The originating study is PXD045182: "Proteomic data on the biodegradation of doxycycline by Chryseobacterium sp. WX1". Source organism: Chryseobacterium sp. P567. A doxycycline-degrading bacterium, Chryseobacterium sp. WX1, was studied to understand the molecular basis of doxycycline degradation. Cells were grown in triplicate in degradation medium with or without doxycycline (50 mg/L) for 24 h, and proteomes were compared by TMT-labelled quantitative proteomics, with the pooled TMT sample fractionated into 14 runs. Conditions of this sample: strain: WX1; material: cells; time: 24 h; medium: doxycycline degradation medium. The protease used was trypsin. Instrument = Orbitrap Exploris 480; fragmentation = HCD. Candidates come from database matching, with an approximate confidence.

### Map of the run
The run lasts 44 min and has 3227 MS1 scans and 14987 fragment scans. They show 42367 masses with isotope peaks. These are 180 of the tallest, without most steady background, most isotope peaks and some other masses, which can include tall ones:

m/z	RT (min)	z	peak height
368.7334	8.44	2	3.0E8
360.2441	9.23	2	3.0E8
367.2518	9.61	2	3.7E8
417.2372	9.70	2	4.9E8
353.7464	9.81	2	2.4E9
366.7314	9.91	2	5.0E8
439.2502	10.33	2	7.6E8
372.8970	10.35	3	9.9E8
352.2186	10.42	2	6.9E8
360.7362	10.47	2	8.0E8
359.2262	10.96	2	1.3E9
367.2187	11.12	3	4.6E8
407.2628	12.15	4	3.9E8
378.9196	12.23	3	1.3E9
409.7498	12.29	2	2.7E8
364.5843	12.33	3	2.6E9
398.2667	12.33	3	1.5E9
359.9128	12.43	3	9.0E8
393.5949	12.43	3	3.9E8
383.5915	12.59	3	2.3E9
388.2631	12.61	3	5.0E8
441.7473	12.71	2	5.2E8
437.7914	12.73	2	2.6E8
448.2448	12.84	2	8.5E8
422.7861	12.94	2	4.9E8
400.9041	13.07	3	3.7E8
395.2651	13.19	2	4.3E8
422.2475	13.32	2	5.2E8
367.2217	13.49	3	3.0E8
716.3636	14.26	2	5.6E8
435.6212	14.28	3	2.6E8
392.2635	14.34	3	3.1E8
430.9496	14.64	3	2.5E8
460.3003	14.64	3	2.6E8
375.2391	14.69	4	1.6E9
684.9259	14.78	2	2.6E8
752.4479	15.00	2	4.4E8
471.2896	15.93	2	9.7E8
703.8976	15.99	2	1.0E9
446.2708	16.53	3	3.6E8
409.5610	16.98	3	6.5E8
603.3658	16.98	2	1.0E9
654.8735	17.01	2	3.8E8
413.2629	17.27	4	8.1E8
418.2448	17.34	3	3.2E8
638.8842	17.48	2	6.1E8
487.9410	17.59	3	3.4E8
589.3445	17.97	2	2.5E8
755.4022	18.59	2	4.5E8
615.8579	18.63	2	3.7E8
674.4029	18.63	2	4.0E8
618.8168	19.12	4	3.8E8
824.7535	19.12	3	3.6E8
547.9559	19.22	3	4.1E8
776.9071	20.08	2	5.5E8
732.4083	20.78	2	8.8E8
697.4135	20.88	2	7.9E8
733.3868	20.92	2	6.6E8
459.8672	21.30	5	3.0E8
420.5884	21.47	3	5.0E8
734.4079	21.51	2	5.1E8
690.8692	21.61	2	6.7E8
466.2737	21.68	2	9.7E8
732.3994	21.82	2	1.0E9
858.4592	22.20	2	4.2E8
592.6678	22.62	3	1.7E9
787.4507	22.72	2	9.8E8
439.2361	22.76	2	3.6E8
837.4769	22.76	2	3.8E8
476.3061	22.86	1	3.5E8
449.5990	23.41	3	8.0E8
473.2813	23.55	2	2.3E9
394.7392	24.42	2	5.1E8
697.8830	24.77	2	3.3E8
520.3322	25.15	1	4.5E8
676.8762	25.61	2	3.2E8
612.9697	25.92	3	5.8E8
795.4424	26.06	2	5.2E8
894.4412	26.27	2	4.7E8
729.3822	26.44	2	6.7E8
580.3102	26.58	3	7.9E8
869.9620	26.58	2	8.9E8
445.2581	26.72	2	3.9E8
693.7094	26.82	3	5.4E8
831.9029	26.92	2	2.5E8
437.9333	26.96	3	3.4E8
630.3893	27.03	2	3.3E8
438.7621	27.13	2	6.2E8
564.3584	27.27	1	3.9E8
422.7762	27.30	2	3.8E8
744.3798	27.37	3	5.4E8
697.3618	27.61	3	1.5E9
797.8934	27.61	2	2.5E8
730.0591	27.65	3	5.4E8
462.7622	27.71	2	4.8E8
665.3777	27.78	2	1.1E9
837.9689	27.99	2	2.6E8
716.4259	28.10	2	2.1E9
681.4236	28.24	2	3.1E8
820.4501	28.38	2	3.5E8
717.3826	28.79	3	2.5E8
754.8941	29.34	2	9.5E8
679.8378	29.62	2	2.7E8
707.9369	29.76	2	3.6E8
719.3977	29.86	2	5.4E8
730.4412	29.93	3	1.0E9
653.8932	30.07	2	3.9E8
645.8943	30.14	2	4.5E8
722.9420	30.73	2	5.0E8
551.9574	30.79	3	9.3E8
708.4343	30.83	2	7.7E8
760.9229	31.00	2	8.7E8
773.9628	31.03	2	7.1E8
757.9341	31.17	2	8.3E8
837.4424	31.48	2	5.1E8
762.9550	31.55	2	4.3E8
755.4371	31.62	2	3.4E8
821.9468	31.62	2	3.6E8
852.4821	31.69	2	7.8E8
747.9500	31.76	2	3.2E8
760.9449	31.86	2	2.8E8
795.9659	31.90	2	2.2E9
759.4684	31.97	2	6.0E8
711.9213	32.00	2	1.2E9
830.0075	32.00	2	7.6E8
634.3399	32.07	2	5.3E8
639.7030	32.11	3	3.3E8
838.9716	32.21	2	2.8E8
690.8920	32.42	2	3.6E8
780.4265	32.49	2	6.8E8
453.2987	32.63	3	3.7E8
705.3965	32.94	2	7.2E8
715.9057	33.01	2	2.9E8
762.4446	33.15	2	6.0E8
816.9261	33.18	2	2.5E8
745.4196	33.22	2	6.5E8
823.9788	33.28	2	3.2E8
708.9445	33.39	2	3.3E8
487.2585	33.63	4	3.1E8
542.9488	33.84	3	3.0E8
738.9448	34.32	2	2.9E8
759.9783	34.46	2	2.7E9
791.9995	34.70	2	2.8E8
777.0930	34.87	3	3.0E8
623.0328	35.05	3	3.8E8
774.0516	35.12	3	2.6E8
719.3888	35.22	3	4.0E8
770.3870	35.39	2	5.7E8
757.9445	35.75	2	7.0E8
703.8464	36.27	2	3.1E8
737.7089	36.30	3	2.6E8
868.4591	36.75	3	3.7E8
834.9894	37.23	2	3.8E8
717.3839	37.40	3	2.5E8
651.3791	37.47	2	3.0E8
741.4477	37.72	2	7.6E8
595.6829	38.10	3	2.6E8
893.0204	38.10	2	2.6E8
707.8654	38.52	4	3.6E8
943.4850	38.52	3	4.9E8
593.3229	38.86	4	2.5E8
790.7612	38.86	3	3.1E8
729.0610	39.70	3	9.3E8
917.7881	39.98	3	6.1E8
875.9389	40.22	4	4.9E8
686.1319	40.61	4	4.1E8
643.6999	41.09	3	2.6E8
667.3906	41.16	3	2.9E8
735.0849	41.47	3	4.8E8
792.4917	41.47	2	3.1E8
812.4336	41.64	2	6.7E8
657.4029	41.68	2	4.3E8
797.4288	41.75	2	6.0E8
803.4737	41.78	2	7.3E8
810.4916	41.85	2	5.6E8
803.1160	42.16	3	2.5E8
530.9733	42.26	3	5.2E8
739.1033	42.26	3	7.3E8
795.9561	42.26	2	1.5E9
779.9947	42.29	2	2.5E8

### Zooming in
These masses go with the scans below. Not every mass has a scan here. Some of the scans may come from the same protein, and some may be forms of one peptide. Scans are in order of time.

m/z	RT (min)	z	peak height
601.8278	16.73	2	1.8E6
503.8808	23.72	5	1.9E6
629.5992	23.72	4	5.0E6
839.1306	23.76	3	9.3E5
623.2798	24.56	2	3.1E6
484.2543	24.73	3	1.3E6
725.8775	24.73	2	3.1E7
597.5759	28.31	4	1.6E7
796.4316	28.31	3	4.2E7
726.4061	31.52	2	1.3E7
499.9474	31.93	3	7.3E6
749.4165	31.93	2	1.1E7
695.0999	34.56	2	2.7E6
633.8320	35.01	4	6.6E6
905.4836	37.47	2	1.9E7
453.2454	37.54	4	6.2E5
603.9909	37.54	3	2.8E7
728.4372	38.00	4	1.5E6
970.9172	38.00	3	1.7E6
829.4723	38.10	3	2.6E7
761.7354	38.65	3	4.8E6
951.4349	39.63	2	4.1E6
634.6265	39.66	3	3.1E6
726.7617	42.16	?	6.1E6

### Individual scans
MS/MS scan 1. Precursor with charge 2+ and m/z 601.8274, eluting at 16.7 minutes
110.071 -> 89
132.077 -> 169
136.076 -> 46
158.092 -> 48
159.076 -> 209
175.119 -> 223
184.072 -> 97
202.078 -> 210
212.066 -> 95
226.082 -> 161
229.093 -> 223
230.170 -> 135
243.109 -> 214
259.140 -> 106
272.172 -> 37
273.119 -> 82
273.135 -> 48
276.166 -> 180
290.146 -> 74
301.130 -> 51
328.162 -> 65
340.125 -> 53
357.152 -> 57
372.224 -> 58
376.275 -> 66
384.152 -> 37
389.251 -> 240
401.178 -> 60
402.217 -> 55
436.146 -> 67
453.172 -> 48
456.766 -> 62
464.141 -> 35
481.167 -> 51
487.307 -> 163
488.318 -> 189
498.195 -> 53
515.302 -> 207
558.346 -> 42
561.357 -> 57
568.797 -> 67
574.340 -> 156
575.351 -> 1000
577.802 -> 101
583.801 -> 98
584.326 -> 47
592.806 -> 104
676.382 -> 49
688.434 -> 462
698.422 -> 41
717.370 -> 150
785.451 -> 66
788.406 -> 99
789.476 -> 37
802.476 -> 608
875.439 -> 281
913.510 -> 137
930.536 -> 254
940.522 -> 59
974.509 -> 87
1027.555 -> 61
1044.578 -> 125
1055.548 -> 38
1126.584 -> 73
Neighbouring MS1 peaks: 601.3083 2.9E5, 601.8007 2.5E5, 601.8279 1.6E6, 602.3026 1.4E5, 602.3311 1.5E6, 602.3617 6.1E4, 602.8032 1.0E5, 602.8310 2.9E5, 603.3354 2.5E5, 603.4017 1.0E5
Best match: SANQNISVITR [confident, 99%]
Source protein: TonB-dependent receptor (EU348_21910, A0A411DTE8, Chryseobacterium indologenes)
Peak labels: [(175.119, "y1"), (276.166, "y2"), (389.251, "y3"), (488.318, "y4"), (575.351, "y5"), (688.434, "y6"), (802.476, "y7"), (930.536, "y8"), (1044.578, "y9"), (159.076, "b2"), (273.119, "b3"), (401.178, "b4"), (158.092, "y1-17"), (259.140, "y2-17"), (372.224, "y3-17"), (785.451, "y7-17"), (913.510, "y8-17"), (456.766, "y8-18^2"), (1027.555, "y9-17"), (384.152, "b4-17"), (498.195, "b5-17"), (243.109, "internal-NQ"), (357.152, "internal-NQN")]

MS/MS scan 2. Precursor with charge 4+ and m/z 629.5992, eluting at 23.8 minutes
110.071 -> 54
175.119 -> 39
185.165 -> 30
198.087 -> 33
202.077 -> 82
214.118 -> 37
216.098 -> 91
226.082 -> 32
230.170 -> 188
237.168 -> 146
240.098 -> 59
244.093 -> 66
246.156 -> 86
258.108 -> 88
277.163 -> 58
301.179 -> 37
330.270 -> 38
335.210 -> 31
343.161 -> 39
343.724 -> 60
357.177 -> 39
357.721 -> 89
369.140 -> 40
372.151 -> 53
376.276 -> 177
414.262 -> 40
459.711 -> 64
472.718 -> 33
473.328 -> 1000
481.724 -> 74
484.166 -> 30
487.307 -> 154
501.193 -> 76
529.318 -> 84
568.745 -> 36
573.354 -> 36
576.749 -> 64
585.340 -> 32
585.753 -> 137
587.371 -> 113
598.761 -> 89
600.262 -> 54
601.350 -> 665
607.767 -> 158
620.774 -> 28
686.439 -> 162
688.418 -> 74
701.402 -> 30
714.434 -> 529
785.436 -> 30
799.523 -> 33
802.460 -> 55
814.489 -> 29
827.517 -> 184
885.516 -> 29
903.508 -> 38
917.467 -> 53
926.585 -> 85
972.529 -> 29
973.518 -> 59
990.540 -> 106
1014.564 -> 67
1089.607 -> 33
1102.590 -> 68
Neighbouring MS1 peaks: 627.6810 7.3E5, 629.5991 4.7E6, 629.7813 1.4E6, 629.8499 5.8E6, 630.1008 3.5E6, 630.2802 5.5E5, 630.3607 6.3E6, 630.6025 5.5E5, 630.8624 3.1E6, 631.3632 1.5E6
Best match: K(tmt)ENIIVNEQEVSTNTNPK(tmt) [confident, 98%]
Source protein: Type VI secretion system baseplate subunit TssK (EU348_11190, A0A411DMX4, Chryseobacterium indologenes)
Peak labels: [(376.276, "y1"), (473.328, "y2"), (237.168, "y2^2"), (587.371, "y3"), (688.418, "y4"), (802.460, "y5"), (903.508, "y6"), (990.540, "y7"), (1089.607, "y8"), (487.307, "b2"), (601.350, "b3"), (301.179, "b3^2"), (714.434, "b4"), (357.721, "b4^2"), (827.517, "b5"), (414.262, "b5^2"), (926.585, "b6"), (585.340, "b8^2"), (785.436, "y5-17"), (972.529, "y7-18"), (973.518, "y7-17"), (330.270, "a1"), (573.354, "a3"), (686.439, "a4"), (799.523, "a5"), (198.087, "internal-TN-18"), (214.118, "internal-VN"), (216.098, "internal-TN"), (226.082, "internal-EN-18"), (240.098, "internal-EQ-18"), (244.093, "internal-EN"), (258.108, "internal-EQ"), (343.161, "internal-VNE"), (357.177, "internal-ENI"), (372.151, "internal-NEQ"), (501.193, "internal-NEQE"), (230.170, "whole tag")]

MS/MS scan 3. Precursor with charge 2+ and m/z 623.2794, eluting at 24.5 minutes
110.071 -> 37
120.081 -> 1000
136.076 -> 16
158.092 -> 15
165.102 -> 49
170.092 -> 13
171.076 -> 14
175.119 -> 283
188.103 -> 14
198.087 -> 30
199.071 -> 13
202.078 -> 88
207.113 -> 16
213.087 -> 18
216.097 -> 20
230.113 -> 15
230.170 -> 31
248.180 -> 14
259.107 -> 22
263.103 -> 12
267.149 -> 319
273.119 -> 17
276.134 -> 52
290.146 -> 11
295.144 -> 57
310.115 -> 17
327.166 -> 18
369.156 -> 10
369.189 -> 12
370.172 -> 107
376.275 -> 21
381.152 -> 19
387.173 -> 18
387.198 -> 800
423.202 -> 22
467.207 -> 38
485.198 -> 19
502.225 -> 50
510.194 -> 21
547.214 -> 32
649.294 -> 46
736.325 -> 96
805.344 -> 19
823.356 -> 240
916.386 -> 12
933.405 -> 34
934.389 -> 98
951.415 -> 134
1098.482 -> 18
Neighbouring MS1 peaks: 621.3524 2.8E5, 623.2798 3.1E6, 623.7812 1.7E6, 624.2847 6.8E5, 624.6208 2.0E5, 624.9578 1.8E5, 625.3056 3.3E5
Best match: FFQSSFDPDR [confident, 99%]
Source protein: Cytochrome C biogenesis protein CcsB (EU348_22100, A0A411DTT0, Chryseobacterium indologenes)
Peak labels: [(175.119, "y1"), (290.146, "y2"), (387.198, "y3"), (502.225, "y4"), (649.294, "y5"), (736.325, "y6"), (823.356, "y7"), (951.415, "y8"), (1098.482, "y9"), (295.144, "b2"), (423.202, "b3"), (158.092, "y1-17"), (273.119, "y2-17"), (369.189, "y3-18"), (370.172, "y3-17"), (485.198, "y4-17"), (805.344, "y7-18"), (933.405, "y8-18"), (934.389, "y8-17"), (467.207, "y8-18^2"), (267.149, "a2"), (188.103, "internal-QS-28"), (198.087, "internal-QS-18"), (213.087, "internal-DP"), (216.097, "internal-QS"), (263.103, "internal-FD"), (276.134, "internal-FQ"), (120.081, "imm(F)")]

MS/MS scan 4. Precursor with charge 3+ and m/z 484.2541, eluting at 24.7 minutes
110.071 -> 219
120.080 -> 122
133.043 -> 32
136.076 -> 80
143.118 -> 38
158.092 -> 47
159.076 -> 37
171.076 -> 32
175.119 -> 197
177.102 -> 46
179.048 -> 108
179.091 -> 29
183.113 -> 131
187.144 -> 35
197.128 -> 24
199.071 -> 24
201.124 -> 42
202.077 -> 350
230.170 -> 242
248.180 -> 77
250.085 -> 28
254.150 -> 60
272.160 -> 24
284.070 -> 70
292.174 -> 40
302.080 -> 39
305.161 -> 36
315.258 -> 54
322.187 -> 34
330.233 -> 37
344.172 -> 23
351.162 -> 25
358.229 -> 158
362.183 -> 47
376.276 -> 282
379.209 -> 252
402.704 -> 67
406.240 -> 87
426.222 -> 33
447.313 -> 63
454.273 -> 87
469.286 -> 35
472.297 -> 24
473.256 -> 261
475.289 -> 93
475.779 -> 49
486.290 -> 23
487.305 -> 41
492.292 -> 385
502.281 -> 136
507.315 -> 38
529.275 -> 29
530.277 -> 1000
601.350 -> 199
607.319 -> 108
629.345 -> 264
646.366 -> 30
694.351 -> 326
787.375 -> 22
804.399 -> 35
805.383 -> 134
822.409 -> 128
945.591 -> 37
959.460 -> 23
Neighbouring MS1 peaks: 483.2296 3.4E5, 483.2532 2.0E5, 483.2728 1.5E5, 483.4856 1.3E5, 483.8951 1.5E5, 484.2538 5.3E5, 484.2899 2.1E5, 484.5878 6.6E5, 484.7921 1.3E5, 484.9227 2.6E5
Best match: (tmt)-GAN(deam)GVQSDIGFR [confident, 99%]
Source protein: TonB-dependent receptor (EU348_21910, A0A411DTE8, Chryseobacterium indologenes)
Peak labels: [(175.119, "y1"), (322.187, "y2"), (379.209, "y3"), (492.292, "y4"), (607.319, "y5"), (694.351, "y6"), (822.409, "y7"), (358.229, "b2"), (473.256, "b3"), (530.277, "b4"), (629.345, "b5"), (959.460, "b8"), (158.092, "y1-17"), (305.161, "y2-17"), (362.183, "y3-17"), (804.399, "y7-18"), (805.383, "y7-17"), (402.704, "y7-18^2"), (330.233, "a2"), (502.281, "a4"), (601.350, "a5"), (120.080, "imm(F)"), (230.170, "whole tag")]

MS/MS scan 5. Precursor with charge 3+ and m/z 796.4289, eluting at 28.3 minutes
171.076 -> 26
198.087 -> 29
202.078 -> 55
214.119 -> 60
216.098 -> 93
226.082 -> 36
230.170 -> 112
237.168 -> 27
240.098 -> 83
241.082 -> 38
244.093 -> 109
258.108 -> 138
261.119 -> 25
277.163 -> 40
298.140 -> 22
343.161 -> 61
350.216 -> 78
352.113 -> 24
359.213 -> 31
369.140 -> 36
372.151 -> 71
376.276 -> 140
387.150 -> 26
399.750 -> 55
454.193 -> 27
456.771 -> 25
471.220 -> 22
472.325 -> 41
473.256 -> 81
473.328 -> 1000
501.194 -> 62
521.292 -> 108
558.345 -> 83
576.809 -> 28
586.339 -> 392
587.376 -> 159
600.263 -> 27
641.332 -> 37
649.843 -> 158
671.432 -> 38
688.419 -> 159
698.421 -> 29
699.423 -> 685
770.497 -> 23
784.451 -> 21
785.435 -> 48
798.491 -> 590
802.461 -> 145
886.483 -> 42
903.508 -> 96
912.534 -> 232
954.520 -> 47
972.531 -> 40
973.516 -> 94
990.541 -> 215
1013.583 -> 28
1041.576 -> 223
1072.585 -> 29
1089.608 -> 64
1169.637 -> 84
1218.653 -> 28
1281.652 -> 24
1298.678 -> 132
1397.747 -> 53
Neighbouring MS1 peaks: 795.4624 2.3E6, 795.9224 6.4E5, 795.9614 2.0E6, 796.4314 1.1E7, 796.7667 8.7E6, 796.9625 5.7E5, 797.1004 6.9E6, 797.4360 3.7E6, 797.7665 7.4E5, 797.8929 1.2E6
Compared with scan 2, the neutral mass is about 128.10 Da lighter. Shared peaks include scan 2's y2, y2^2, y3, y4, y5, y6, y7 and y8. Moved by the same mass: scan 2's b2 to 359.213 (b1 here), b3 to 473.256 (b2 here), b4 to 586.339 (b3 here), b5 to 699.423 (b4 here), b6 to 798.491 (b5 here).
Best match: (tmt)-ENIIVNEQEVSTNTNPK(tmt) [confident, 99%]
Source protein: Type VI secretion system baseplate subunit TssK (EU348_11190, A0A411DMX4, Chryseobacterium indologenes)
Peak labels: [(376.276, "y1"), (473.328, "y2"), (237.168, "y2^2"), (587.376, "y3"), (688.419, "y4"), (802.461, "y5"), (903.508, "y6"), (990.541, "y7"), (1089.608, "y8"), (1218.653, "y9"), (359.213, "b1"), (473.256, "b2"), (586.339, "b3"), (699.423, "b4"), (798.491, "b5"), (912.534, "b6"), (1041.576, "b7"), (1169.637, "b8"), (1298.678, "b9"), (1397.747, "b10"), (784.451, "y5-18"), (785.435, "y5-17"), (886.483, "y6-17"), (972.531, "y7-18"), (973.516, "y7-17"), (1072.585, "y8-17"), (1281.652, "b9-17"), (558.345, "a3"), (671.432, "a4"), (770.497, "a5"), (1013.583, "a7"), (198.087, "internal-TN-18"), (214.119, "internal-VN"), (216.098, "internal-TN"), (226.082, "internal-NE-18"), (240.098, "internal-EQ-18"), (244.093, "internal-NE"), (258.108, "internal-EQ"), (343.161, "internal-VNE"), (369.140, "internal-EQE-18"), (372.151, "internal-NEQ"), (387.150, "internal-EQE"), (471.220, "internal-VNEQ"), (501.194, "internal-NEQE"), (230.170, "whole tag")]

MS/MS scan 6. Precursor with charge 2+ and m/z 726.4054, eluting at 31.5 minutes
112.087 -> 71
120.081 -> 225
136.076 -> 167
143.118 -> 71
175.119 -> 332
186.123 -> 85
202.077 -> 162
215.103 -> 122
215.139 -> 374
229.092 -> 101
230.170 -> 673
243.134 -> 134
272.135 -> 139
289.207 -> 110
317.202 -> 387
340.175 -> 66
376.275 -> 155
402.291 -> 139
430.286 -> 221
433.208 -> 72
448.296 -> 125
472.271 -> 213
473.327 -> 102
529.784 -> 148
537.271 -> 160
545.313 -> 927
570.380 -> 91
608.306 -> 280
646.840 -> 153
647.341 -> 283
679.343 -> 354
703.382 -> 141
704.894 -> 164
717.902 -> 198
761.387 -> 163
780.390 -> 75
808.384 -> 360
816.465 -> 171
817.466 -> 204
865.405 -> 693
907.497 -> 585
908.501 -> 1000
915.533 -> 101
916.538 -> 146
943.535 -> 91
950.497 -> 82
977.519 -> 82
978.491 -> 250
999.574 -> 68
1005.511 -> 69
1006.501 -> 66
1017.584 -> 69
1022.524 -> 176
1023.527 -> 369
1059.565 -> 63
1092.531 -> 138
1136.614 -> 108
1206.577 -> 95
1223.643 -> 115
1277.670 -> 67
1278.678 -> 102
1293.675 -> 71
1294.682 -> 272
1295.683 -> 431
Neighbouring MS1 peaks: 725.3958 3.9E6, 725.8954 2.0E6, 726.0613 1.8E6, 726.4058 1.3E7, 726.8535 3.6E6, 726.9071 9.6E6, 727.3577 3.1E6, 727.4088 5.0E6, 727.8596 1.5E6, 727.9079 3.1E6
Best match: (tmt)-SIN(deam)GTLVTFNR [confident, 99%]
Source protein: Cytochrome C biogenesis protein CcsB (EU348_22100, A0A411DTT0, Chryseobacterium indologenes)
Peak labels: [(175.119, "y1"), (907.497, "y8"), (1022.524, "y9"), (317.202, "b1"), (430.286, "b2"), (545.313, "b3"), (703.382, "b5"), (816.465, "b6"), (915.533, "b7"), (272.135, "y2-17"), (289.207, "a1"), (402.291, "a2"), (112.087, "imm(R-17)"), (120.081, "imm(F)"), (230.170, "whole tag")]

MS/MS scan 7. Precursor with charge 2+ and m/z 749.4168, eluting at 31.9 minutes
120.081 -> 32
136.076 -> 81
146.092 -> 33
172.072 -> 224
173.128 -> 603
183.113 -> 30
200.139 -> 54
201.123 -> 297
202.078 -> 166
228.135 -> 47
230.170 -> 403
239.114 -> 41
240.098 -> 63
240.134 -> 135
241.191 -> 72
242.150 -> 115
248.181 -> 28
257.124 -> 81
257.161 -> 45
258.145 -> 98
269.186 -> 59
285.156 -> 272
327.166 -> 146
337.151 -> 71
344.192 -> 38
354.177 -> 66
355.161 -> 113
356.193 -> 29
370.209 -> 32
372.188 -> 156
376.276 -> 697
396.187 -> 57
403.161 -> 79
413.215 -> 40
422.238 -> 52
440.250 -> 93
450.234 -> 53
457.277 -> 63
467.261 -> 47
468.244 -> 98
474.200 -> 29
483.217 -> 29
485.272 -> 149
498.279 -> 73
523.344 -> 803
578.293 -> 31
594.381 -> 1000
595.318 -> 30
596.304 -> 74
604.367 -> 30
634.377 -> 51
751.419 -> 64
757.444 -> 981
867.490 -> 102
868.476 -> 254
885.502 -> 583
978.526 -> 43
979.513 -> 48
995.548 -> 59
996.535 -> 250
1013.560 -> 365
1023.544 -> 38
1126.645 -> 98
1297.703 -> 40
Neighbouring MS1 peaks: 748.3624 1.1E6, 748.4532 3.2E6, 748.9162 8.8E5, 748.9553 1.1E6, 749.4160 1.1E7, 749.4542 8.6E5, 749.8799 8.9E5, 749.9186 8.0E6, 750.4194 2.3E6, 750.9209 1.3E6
Best match: SIGNLQQYAFK(tmt) [confident, 99%]
Source protein: Type VI secretion system baseplate subunit TssK (EU348_11190, A0A411DMX4, Chryseobacterium indologenes)
Peak labels: [(376.276, "y1"), (523.344, "y2"), (594.381, "y3"), (757.444, "y4"), (885.502, "y5"), (1013.560, "y6"), (1126.645, "y7"), (1297.703, "y9"), (201.123, "b2"), (258.145, "b3"), (372.188, "b4"), (485.272, "b5"), (868.476, "y5-17"), (996.535, "y6-17"), (183.113, "b2-18"), (240.134, "b3-18"), (354.177, "b4-18"), (355.161, "b4-17"), (467.261, "b5-18"), (468.244, "b5-17"), (595.318, "b6-18"), (596.304, "b6-17"), (173.128, "a2"), (344.192, "a4"), (457.277, "a5"), (172.072, "internal-GN"), (200.139, "internal-NL-28"), (228.135, "internal-NL"), (242.150, "internal-LQ"), (257.124, "internal-QQ"), (285.156, "internal-IGN"), (356.193, "internal-NLQ"), (370.209, "internal-LQQ"), (413.215, "internal-GNLQ"), (120.081, "imm(F)"), (136.076, "imm(Y)"), (230.170, "whole tag")]

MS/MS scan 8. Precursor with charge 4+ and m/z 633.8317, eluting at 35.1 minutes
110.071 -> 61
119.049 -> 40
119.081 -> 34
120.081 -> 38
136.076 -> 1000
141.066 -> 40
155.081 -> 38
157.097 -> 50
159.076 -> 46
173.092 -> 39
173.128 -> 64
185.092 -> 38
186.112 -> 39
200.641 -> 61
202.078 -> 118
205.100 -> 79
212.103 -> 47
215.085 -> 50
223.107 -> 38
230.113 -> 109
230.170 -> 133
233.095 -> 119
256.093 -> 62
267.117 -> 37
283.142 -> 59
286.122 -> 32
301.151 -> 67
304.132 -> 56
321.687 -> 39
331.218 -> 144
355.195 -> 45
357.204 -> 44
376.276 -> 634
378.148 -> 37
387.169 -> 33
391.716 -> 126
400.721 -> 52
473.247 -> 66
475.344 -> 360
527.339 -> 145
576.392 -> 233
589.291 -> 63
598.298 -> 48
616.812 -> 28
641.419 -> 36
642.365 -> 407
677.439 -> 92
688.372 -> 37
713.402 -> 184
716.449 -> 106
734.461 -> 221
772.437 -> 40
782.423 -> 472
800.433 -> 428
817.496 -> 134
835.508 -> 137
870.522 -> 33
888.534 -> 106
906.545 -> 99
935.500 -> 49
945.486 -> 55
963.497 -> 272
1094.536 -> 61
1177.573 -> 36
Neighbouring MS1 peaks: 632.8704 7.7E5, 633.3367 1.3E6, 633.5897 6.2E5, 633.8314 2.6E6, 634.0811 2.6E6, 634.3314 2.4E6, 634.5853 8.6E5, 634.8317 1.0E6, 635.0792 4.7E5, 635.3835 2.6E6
Best match: (tmt)-TPVDASYMTMATQATGTTVK(tmt) [confident, 99%]
Source protein: Cytochrome C biogenesis protein CcsB (EU348_22100, A0A411DTT0, Chryseobacterium indologenes)
Peak labels: [(376.276, "y1"), (475.344, "y2"), (576.392, "y3"), (677.439, "y4"), (734.461, "y5"), (835.508, "y6"), (906.545, "y7"), (331.218, "b1"), (527.339, "b3"), (642.365, "b4"), (713.402, "b5"), (800.433, "b6"), (963.497, "b7"), (1094.536, "b8"), (716.449, "y5-18"), (817.496, "y6-18"), (888.534, "y7-18"), (782.423, "b6-18"), (945.486, "b7-18"), (1177.573, "b9-18"), (772.437, "a6"), (935.500, "a7"), (141.066, "internal-AS-18"), (155.081, "internal-AT-18"), (159.076, "internal-AS"), (173.092, "internal-AT"), (205.100, "internal-MT-28"), (212.103, "internal-TQ-18"), (215.085, "internal-MT-18"), (230.113, "internal-TQ"), (233.095, "internal-MT"), (283.142, "internal-ATQ-18"), (286.122, "internal-TMA-18"), (301.151, "internal-ATQ"), (304.132, "internal-TMA"), (136.076, "imm(Y)"), (230.170, "whole tag")]

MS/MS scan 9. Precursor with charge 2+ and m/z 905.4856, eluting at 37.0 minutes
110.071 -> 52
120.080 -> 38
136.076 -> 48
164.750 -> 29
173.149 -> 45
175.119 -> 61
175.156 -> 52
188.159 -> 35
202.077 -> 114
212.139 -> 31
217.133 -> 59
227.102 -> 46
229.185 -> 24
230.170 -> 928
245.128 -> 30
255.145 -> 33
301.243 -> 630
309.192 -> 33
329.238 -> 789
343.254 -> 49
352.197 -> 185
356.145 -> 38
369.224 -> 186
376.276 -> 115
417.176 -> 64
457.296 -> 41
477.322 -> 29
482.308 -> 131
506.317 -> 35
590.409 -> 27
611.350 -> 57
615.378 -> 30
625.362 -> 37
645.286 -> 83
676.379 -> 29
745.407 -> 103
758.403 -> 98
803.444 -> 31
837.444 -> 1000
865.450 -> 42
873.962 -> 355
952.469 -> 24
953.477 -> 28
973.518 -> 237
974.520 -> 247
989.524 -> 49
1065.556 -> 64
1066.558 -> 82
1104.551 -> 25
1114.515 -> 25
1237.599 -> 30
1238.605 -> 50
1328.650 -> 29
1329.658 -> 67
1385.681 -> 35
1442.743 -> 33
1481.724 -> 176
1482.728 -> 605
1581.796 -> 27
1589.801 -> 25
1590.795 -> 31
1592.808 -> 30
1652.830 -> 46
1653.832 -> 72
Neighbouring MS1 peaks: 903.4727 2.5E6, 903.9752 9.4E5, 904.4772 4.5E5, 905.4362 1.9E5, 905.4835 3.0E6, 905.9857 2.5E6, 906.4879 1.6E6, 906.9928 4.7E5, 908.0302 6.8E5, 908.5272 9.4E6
Best match: (tmt)-VPFGDIDPEEIPPR [confident, 99%]
Source protein: Type VI secretion system baseplate subunit TssK (EU348_11190, A0A411DMX4, Chryseobacterium indologenes)
Peak labels: [(175.119, "y1"), (369.224, "y3"), (482.308, "y4"), (611.350, "y5"), (837.444, "y7"), (952.469, "y8"), (1065.556, "y9"), (1237.599, "y11"), (1481.724, "y13"), (329.238, "b1"), (745.407, "b5"), (973.518, "b7"), (1328.650, "b10"), (255.145, "y2-17"), (352.197, "y3-17"), (301.243, "a1"), (217.133, "internal-PF-28"), (227.102, "internal-PE"), (245.128, "internal-PF"), (356.145, "internal-PEE"), (417.176, "internal-PFGD"), (645.286, "internal-PFGDID"), (120.080, "imm(F)"), (230.170, "whole tag"), (953.477, "y8 M+1"), (974.520, "b7 M+1"), (1066.558, "y9 M+1")]

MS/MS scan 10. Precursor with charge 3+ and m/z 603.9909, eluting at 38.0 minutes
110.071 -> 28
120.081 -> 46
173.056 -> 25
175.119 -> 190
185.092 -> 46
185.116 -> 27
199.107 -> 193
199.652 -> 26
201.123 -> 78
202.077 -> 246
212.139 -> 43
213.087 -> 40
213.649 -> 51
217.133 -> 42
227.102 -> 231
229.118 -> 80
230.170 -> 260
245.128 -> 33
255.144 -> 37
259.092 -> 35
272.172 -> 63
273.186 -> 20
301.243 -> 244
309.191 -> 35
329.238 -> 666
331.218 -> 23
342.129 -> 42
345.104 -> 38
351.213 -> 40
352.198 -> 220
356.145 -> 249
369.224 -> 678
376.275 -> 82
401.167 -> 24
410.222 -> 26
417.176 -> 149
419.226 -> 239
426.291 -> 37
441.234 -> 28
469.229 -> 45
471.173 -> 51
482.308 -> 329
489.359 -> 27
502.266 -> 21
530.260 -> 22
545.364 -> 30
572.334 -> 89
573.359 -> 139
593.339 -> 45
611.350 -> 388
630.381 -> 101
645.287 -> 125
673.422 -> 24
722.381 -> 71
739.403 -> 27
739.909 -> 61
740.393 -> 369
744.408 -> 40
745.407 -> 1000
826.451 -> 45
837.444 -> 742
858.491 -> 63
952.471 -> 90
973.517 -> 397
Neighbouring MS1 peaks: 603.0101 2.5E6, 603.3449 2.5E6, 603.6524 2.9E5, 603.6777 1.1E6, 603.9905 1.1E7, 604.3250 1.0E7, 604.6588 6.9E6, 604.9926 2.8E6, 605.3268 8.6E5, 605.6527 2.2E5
Same neutral mass as scan 9, at another charge. Recurring here: scan 9's b5, b7, y1, y3, y4, y5, y7 and y8.
Best match: (tmt)-VPFGDIDPEEIPPR [confident, 99%]
Source protein: Type VI secretion system baseplate subunit TssK (EU348_11190, A0A411DMX4, Chryseobacterium indologenes)
Peak labels: [(175.119, "y1"), (272.172, "y2"), (369.224, "y3"), (185.116, "y3^2"), (482.308, "y4"), (611.350, "y5"), (740.393, "y6"), (837.444, "y7"), (419.226, "y7^2"), (952.471, "y8"), (329.238, "b1"), (426.291, "b2"), (573.359, "b3"), (630.381, "b4"), (745.407, "b5"), (858.491, "b6"), (973.517, "b7"), (255.144, "y2-17"), (351.213, "y3-18"), (352.198, "y3-17"), (593.339, "y5-18"), (722.381, "y6-18"), (410.222, "y7-18^2"), (301.243, "a1"), (545.364, "a3"), (173.056, "internal-GD"), (185.092, "internal-DP-28"), (199.107, "internal-PE-28"), (201.123, "internal-DI-28"), (213.087, "internal-DP"), (217.133, "internal-PF-28"), (227.102, "internal-PE"), (229.118, "internal-DI"), (245.128, "internal-PF"), (259.092, "internal-EE"), (342.129, "internal-DPE"), (356.145, "internal-PEE"), (401.167, "internal-GDID"), (417.176, "internal-PFGD"), (469.229, "internal-PEEI"), (471.173, "internal-DPEE"), (530.260, "internal-PFGDI"), (645.287, "internal-PFGDID"), (120.081, "imm(F)"), (230.170, "whole tag")]

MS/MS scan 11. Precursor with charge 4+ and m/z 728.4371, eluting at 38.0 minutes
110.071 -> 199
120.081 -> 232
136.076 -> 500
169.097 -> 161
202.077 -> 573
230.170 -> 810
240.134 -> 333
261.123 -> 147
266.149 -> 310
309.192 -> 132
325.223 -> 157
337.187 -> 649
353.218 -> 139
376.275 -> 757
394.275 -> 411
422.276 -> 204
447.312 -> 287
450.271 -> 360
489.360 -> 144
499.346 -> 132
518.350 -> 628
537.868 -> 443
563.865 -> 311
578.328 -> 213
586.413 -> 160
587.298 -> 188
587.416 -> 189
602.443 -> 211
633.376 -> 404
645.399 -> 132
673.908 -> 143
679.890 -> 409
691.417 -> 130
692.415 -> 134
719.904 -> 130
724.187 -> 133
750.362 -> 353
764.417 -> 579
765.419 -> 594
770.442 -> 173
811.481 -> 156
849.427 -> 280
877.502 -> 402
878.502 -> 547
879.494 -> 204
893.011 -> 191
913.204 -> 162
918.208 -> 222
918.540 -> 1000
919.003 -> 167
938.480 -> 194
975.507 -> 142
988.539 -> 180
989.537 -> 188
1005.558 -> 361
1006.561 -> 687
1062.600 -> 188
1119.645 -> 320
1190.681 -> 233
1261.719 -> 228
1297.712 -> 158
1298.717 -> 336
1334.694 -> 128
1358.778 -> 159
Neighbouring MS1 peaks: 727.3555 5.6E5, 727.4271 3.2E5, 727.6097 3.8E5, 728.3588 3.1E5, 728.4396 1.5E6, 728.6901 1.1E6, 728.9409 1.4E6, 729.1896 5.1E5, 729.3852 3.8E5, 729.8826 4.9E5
Best match: (tmt)-TVK(tmt)PLEYGFVEDK(tmt)DILK(tmt) [confident, 99%]
Source protein: Gliding motility protein GldN (gldN, A0A5R9PSZ0, Chryseobacterium indologenes)
Peak labels: [(376.275, "y1"), (489.360, "y2"), (602.443, "y3"), (537.868, "y5^2"), (811.481, "y10^2"), (893.011, "y11^2"), (1062.600, "y14^2"), (394.275, "b3^2"), (499.346, "b5^2"), (563.865, "b6^2"), (645.399, "b7^2"), (673.908, "b8^2"), (919.003, "b12^2"), (770.442, "b14^3"), (1005.558, "y13-17^2"), (724.187, "p-17^4"), (120.081, "imm(F)"), (136.076, "imm(Y)"), (230.170, "whole tag")]
Another precursor seems to contribute: (tmt)-NENYVPYVVETSVGLDR (3+), giving b3 587.298, b4 750.362, b5 849.427, y9 975.507, y12 1334.694

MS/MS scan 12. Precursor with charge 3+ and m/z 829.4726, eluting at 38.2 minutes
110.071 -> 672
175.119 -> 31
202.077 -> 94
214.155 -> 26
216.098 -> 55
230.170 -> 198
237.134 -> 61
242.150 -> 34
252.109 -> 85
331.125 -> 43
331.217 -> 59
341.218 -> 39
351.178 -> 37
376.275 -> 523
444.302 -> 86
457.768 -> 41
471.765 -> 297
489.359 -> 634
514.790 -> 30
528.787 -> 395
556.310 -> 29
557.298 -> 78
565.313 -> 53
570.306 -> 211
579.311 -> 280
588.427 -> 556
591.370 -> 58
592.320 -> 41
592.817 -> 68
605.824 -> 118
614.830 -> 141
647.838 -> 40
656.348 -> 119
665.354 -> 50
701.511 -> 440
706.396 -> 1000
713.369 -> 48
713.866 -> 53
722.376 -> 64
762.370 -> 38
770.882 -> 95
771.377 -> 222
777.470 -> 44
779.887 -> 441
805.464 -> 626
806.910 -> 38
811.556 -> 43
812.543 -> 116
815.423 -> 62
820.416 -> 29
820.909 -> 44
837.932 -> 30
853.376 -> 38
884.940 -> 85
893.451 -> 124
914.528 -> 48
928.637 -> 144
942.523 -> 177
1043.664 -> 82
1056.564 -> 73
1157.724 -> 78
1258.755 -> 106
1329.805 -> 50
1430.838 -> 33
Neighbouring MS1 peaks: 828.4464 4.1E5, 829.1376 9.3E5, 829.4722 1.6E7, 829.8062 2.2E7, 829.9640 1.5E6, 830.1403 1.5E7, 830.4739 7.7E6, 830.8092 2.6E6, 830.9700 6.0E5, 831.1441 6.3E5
Best match: (tmt)-TIFDVHNTATNDVQLVIK(tmt) [confident, 99%]
Source protein: Type VI secretion system baseplate subunit TssK (EU348_11190, A0A411DMX4, Chryseobacterium indologenes)
Peak labels: [(376.275, "y1"), (489.359, "y2"), (588.427, "y3"), (701.511, "y4"), (928.637, "y6"), (1043.664, "y7"), (1258.755, "y9"), (1430.838, "y11"), (331.217, "b1"), (444.302, "b2"), (591.370, "b3"), (706.396, "b4"), (805.464, "b5"), (942.523, "b6"), (471.765, "b6^2"), (1056.564, "b7"), (528.787, "b7^2"), (579.311, "b8^2"), (614.830, "b9^2"), (665.354, "b10^2"), (722.376, "b11^2"), (779.887, "b12^2"), (893.451, "b14^2"), (812.543, "y5-17"), (570.306, "b8-18^2"), (605.824, "b9-18^2"), (656.348, "b10-18^2"), (713.369, "b11-18^2"), (713.866, "b11-17^2"), (770.882, "b12-18^2"), (771.377, "b12-17^2"), (820.416, "b13-18^2"), (820.909, "b13-17^2"), (884.940, "b14-17^2"), (777.470, "a5"), (914.528, "a6"), (214.155, "internal-QL-28"), (216.098, "internal-NT"), (237.134, "internal-VH"), (242.150, "internal-QL"), (252.109, "internal-HN"), (331.125, "internal-TND"), (341.218, "internal-VQL"), (351.178, "internal-VHN"), (110.071, "imm(H)"), (230.170, "whole tag")]

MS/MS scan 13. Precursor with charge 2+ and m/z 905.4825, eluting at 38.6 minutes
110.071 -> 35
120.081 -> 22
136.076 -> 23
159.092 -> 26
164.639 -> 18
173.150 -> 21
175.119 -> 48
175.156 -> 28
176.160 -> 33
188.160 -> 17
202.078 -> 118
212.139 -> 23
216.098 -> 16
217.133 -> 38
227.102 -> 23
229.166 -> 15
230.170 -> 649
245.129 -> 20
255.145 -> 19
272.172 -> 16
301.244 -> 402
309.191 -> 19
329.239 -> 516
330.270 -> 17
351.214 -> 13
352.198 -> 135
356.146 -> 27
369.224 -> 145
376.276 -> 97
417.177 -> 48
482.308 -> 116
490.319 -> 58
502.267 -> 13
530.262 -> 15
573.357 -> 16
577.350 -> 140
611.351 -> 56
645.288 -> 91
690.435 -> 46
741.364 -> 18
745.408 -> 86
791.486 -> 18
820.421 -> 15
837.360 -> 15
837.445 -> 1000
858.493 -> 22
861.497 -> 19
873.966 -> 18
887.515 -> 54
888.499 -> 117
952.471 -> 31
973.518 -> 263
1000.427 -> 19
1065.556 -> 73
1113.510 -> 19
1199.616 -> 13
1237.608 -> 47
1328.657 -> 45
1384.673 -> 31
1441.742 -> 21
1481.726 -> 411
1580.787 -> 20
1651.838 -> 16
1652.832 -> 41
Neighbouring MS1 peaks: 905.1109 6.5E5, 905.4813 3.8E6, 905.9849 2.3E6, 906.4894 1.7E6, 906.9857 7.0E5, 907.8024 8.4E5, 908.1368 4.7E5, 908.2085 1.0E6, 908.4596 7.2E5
Same neutral mass as scan 10, in a different charge state. Recurring here: that scan's b7, y1, y2, y3, y4, y5, y7 and y8.
Best match: (tmt)-VPFGDIDPEEIPPR [confident, 99%]
Source protein: Type VI secretion system baseplate subunit TssK (EU348_11190, A0A411DMX4, Chryseobacterium indologenes)
Peak labels: [(175.119, "y1"), (272.172, "y2"), (369.224, "y3"), (482.308, "y4"), (611.351, "y5"), (837.445, "y7"), (952.471, "y8"), (1065.556, "y9"), (1237.608, "y11"), (1384.673, "y12"), (1481.726, "y13"), (741.364, "y13^2"), (329.239, "b1"), (573.357, "b3"), (745.408, "b5"), (858.493, "b6"), (973.518, "b7"), (1199.616, "b9"), (1328.657, "b10"), (1441.742, "b11"), (255.145, "y2-17"), (351.214, "y3-18"), (352.198, "y3-17"), (820.421, "y7-17"), (301.244, "a1"), (217.133, "internal-PF-28"), (227.102, "internal-PE"), (245.129, "internal-PF"), (356.146, "internal-PEE"), (417.177, "internal-PFGD"), (530.262, "internal-PFGDI"), (645.288, "internal-PFGDID"), (120.081, "imm(F)"), (230.170, "whole tag")]

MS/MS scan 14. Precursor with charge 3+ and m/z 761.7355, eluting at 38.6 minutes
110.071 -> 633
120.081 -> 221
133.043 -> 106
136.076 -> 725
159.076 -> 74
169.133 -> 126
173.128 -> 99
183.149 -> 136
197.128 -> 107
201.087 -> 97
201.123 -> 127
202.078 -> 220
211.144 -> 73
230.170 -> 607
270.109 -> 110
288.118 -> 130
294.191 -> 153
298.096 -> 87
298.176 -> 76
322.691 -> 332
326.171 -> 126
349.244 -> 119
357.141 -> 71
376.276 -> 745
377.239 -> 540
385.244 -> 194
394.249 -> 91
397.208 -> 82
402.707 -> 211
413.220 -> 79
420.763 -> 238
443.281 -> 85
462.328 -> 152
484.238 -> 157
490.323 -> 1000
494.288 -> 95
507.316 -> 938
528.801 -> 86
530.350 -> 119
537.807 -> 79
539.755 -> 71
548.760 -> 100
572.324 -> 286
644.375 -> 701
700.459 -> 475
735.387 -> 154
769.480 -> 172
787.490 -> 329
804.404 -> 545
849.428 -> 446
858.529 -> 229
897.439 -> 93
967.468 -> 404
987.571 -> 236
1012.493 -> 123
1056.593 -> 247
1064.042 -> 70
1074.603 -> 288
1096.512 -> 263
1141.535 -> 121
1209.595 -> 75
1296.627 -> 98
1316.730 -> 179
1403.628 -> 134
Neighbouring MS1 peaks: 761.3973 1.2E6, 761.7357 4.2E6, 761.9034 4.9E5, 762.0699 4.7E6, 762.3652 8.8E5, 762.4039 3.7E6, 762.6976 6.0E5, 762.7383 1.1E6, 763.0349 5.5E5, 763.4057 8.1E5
Best match: (tmt)-FIPISAESLEYC(cam)HMK(tmt) [confident, 99%]
Source protein: Uncharacterized protein (EG352_14530, A0A1Z3W682, Chryseobacterium indologenes)
Peak labels: [(376.276, "y1"), (507.316, "y2"), (644.375, "y3"), (322.691, "y3^2"), (804.404, "y4"), (402.707, "y4^2"), (967.468, "y5"), (484.238, "y5^2"), (1096.512, "y6"), (548.760, "y6^2"), (1209.595, "y7"), (1296.627, "y8"), (897.439, "y13^2"), (377.239, "b1"), (490.323, "b2"), (700.459, "b4"), (787.490, "b5"), (858.529, "b6"), (987.571, "b7"), (1074.603, "b8"), (1316.730, "b10"), (539.755, "y6-18^2"), (769.480, "b5-18"), (1056.593, "b8-18"), (349.244, "a1"), (462.328, "a2"), (159.076, "internal-SA"), (173.128, "internal-IS-28"), (183.149, "internal-IP-28"), (201.087, "internal-AE"), (201.123, "internal-IS"), (211.144, "internal-IP"), (270.109, "internal-SAE-18"), (288.118, "internal-SAE"), (298.096, "internal-C(cam)H"), (298.176, "internal-PIS"), (110.071, "imm(H)"), (120.081, "imm(F)"), (133.043, "imm(C(cam))"), (136.076, "imm(Y)"), (230.170, "whole tag")]

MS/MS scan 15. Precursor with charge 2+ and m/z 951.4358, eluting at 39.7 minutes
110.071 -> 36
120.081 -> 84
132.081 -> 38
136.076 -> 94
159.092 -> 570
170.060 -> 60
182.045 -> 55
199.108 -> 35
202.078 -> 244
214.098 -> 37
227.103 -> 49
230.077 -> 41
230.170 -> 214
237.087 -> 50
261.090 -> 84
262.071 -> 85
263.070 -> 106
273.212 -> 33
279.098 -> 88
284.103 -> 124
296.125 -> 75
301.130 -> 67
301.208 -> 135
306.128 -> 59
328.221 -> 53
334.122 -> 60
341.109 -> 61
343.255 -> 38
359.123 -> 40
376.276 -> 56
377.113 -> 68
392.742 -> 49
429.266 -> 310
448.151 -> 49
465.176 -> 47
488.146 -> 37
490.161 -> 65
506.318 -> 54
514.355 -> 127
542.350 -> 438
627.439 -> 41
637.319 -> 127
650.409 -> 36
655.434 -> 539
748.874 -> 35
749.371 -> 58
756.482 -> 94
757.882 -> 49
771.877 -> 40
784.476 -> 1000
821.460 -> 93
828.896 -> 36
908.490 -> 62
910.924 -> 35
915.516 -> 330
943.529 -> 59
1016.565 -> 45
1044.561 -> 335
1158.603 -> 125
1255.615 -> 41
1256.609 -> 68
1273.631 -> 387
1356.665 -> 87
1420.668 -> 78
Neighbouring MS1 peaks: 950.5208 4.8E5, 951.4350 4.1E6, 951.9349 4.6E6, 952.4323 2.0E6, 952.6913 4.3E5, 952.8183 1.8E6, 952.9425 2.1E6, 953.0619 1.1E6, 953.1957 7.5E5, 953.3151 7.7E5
Best match: (tmt)-AQILQ(deam)MENDM(ox)WNY [confident, 99%]
Source protein: a variant or close relative of Gliding motility protein GldN (gldN, A0A5R9PSZ0, Chryseobacterium indologenes)
Peak labels: [(296.125, "y2"), (301.208, "b1"), (429.266, "b2"), (542.350, "b3"), (655.434, "b4"), (784.476, "b5"), (915.516, "b6"), (1044.561, "b7"), (1158.603, "b8"), (1273.631, "b9"), (1420.668, "b10"), (279.098, "y2-17"), (465.176, "y3-17"), (1255.615, "b9-18"), (1256.609, "b9-17"), (1356.665, "b10-64"), (273.212, "a1"), (514.355, "a3"), (627.439, "a4"), (756.482, "a5"), (1016.565, "a7"), (230.077, "internal-ND"), (261.090, "internal-Q(deam)M"), (263.070, "internal-DM(ox)"), (301.130, "internal-WN"), (306.128, "internal-M(ox)W-28"), (334.122, "internal-M(ox)W"), (341.109, "internal-END-18"), (359.123, "internal-END"), (377.113, "internal-NDM(ox)"), (490.161, "internal-MEND"), (136.076, "imm(Y)"), (159.092, "imm(W)"), (230.170, "whole tag")]

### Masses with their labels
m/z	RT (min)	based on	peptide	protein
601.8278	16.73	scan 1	SANQNISVITR	TonB-dependent receptor (A0A411DTE8)
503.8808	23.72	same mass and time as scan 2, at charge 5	K(tmt)ENIIVNEQEVSTNTNPK(tmt)	Type VI secretion system baseplate subunit TssK (A0A411DMX4)
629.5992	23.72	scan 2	K(tmt)ENIIVNEQEVSTNTNPK(tmt)	Type VI secretion system baseplate subunit TssK (A0A411DMX4)
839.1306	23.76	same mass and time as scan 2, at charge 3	K(tmt)ENIIVNEQEVSTNTNPK(tmt)	Type VI secretion system baseplate subunit TssK (A0A411DMX4)
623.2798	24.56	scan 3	FFQSSFDPDR	Cytochrome C biogenesis protein CcsB (A0A411DTT0)
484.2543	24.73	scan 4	(tmt)-GAN(deam)GVQSDIGFR	TonB-dependent receptor (A0A411DTE8)
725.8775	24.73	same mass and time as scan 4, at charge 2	(tmt)-GAN(deam)GVQSDIGFR	TonB-dependent receptor (A0A411DTE8)
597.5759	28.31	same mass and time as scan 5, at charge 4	(tmt)-ENIIVNEQEVSTNTNPK(tmt)	Type VI secretion system baseplate subunit TssK (A0A411DMX4)
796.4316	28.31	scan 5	(tmt)-ENIIVNEQEVSTNTNPK(tmt)	Type VI secretion system baseplate subunit TssK (A0A411DMX4)
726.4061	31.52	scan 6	(tmt)-SIN(deam)GTLVTFNR	Cytochrome C biogenesis protein CcsB (A0A411DTT0)
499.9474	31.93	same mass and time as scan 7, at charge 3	SIGNLQQYAFK(tmt)	Type VI secretion system baseplate subunit TssK (A0A411DMX4)
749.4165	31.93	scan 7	SIGNLQQYAFK(tmt)	Type VI secretion system baseplate subunit TssK (A0A411DMX4)
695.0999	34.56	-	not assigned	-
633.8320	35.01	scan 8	(tmt)-TPVDASYMTMATQATGTTVK(tmt)	Cytochrome C biogenesis protein CcsB (A0A411DTT0)
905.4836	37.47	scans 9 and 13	(tmt)-VPFGDIDPEEIPPR	Type VI secretion system baseplate subunit TssK (A0A411DMX4)
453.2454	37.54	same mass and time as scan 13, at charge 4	(tmt)-VPFGDIDPEEIPPR	Type VI secretion system baseplate subunit TssK (A0A411DMX4)
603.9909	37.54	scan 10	(tmt)-VPFGDIDPEEIPPR	Type VI secretion system baseplate subunit TssK (A0A411DMX4)
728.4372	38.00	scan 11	(tmt)-TVK(tmt)PLEYGFVEDK(tmt)DILK(tmt)	gldN
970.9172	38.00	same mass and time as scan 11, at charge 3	(tmt)-TVK(tmt)PLEYGFVEDK(tmt)DILK(tmt)	gldN
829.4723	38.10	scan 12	(tmt)-TIFDVHNTATNDVQLVIK(tmt)	Type VI secretion system baseplate subunit TssK (A0A411DMX4)
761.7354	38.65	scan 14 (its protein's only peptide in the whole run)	(tmt)-FIPISAESLEYC(cam)HMK(tmt)	Uncharacterized protein (A0A1Z3W682) (rests on one peptide)
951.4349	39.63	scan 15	(tmt)-AQILQ(deam)MENDM(ox)WNY	a variant or close relative of gldN
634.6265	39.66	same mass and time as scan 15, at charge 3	(tmt)-AQILQ(deam)MENDM(ox)WNY	a variant or close relative of gldN
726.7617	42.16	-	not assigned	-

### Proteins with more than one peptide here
- Scans 1 and 4: 2 peptides of TonB-dependent receptor (EU348_21910, A0A411DTE8, Chryseobacterium indologenes). These scans cover residues 42-52 and 79-90 of its 603 residues.
- Scans 2, 5, 7, 9, 10, 12 and 13: 5 peptides of Type VI secretion system baseplate subunit TssK (EU348_11190, A0A411DMX4, Chryseobacterium indologenes). These scans cover residues 60-77, 126-139, 208-218 and 355-372 of its 379 residues.
- Scans 3, 6 and 8: 3 peptides of Cytochrome C biogenesis protein CcsB (EU348_22100, A0A411DTT0, Chryseobacterium indologenes). These scans cover residues 207-217, 236-255 and 401-410 of its 1089 residues.
- Scans 11 and 15: 2 peptides of Gliding motility protein GldN (gldN, A0A5R9PSZ0, Chryseobacterium indologenes) or of its close relatives.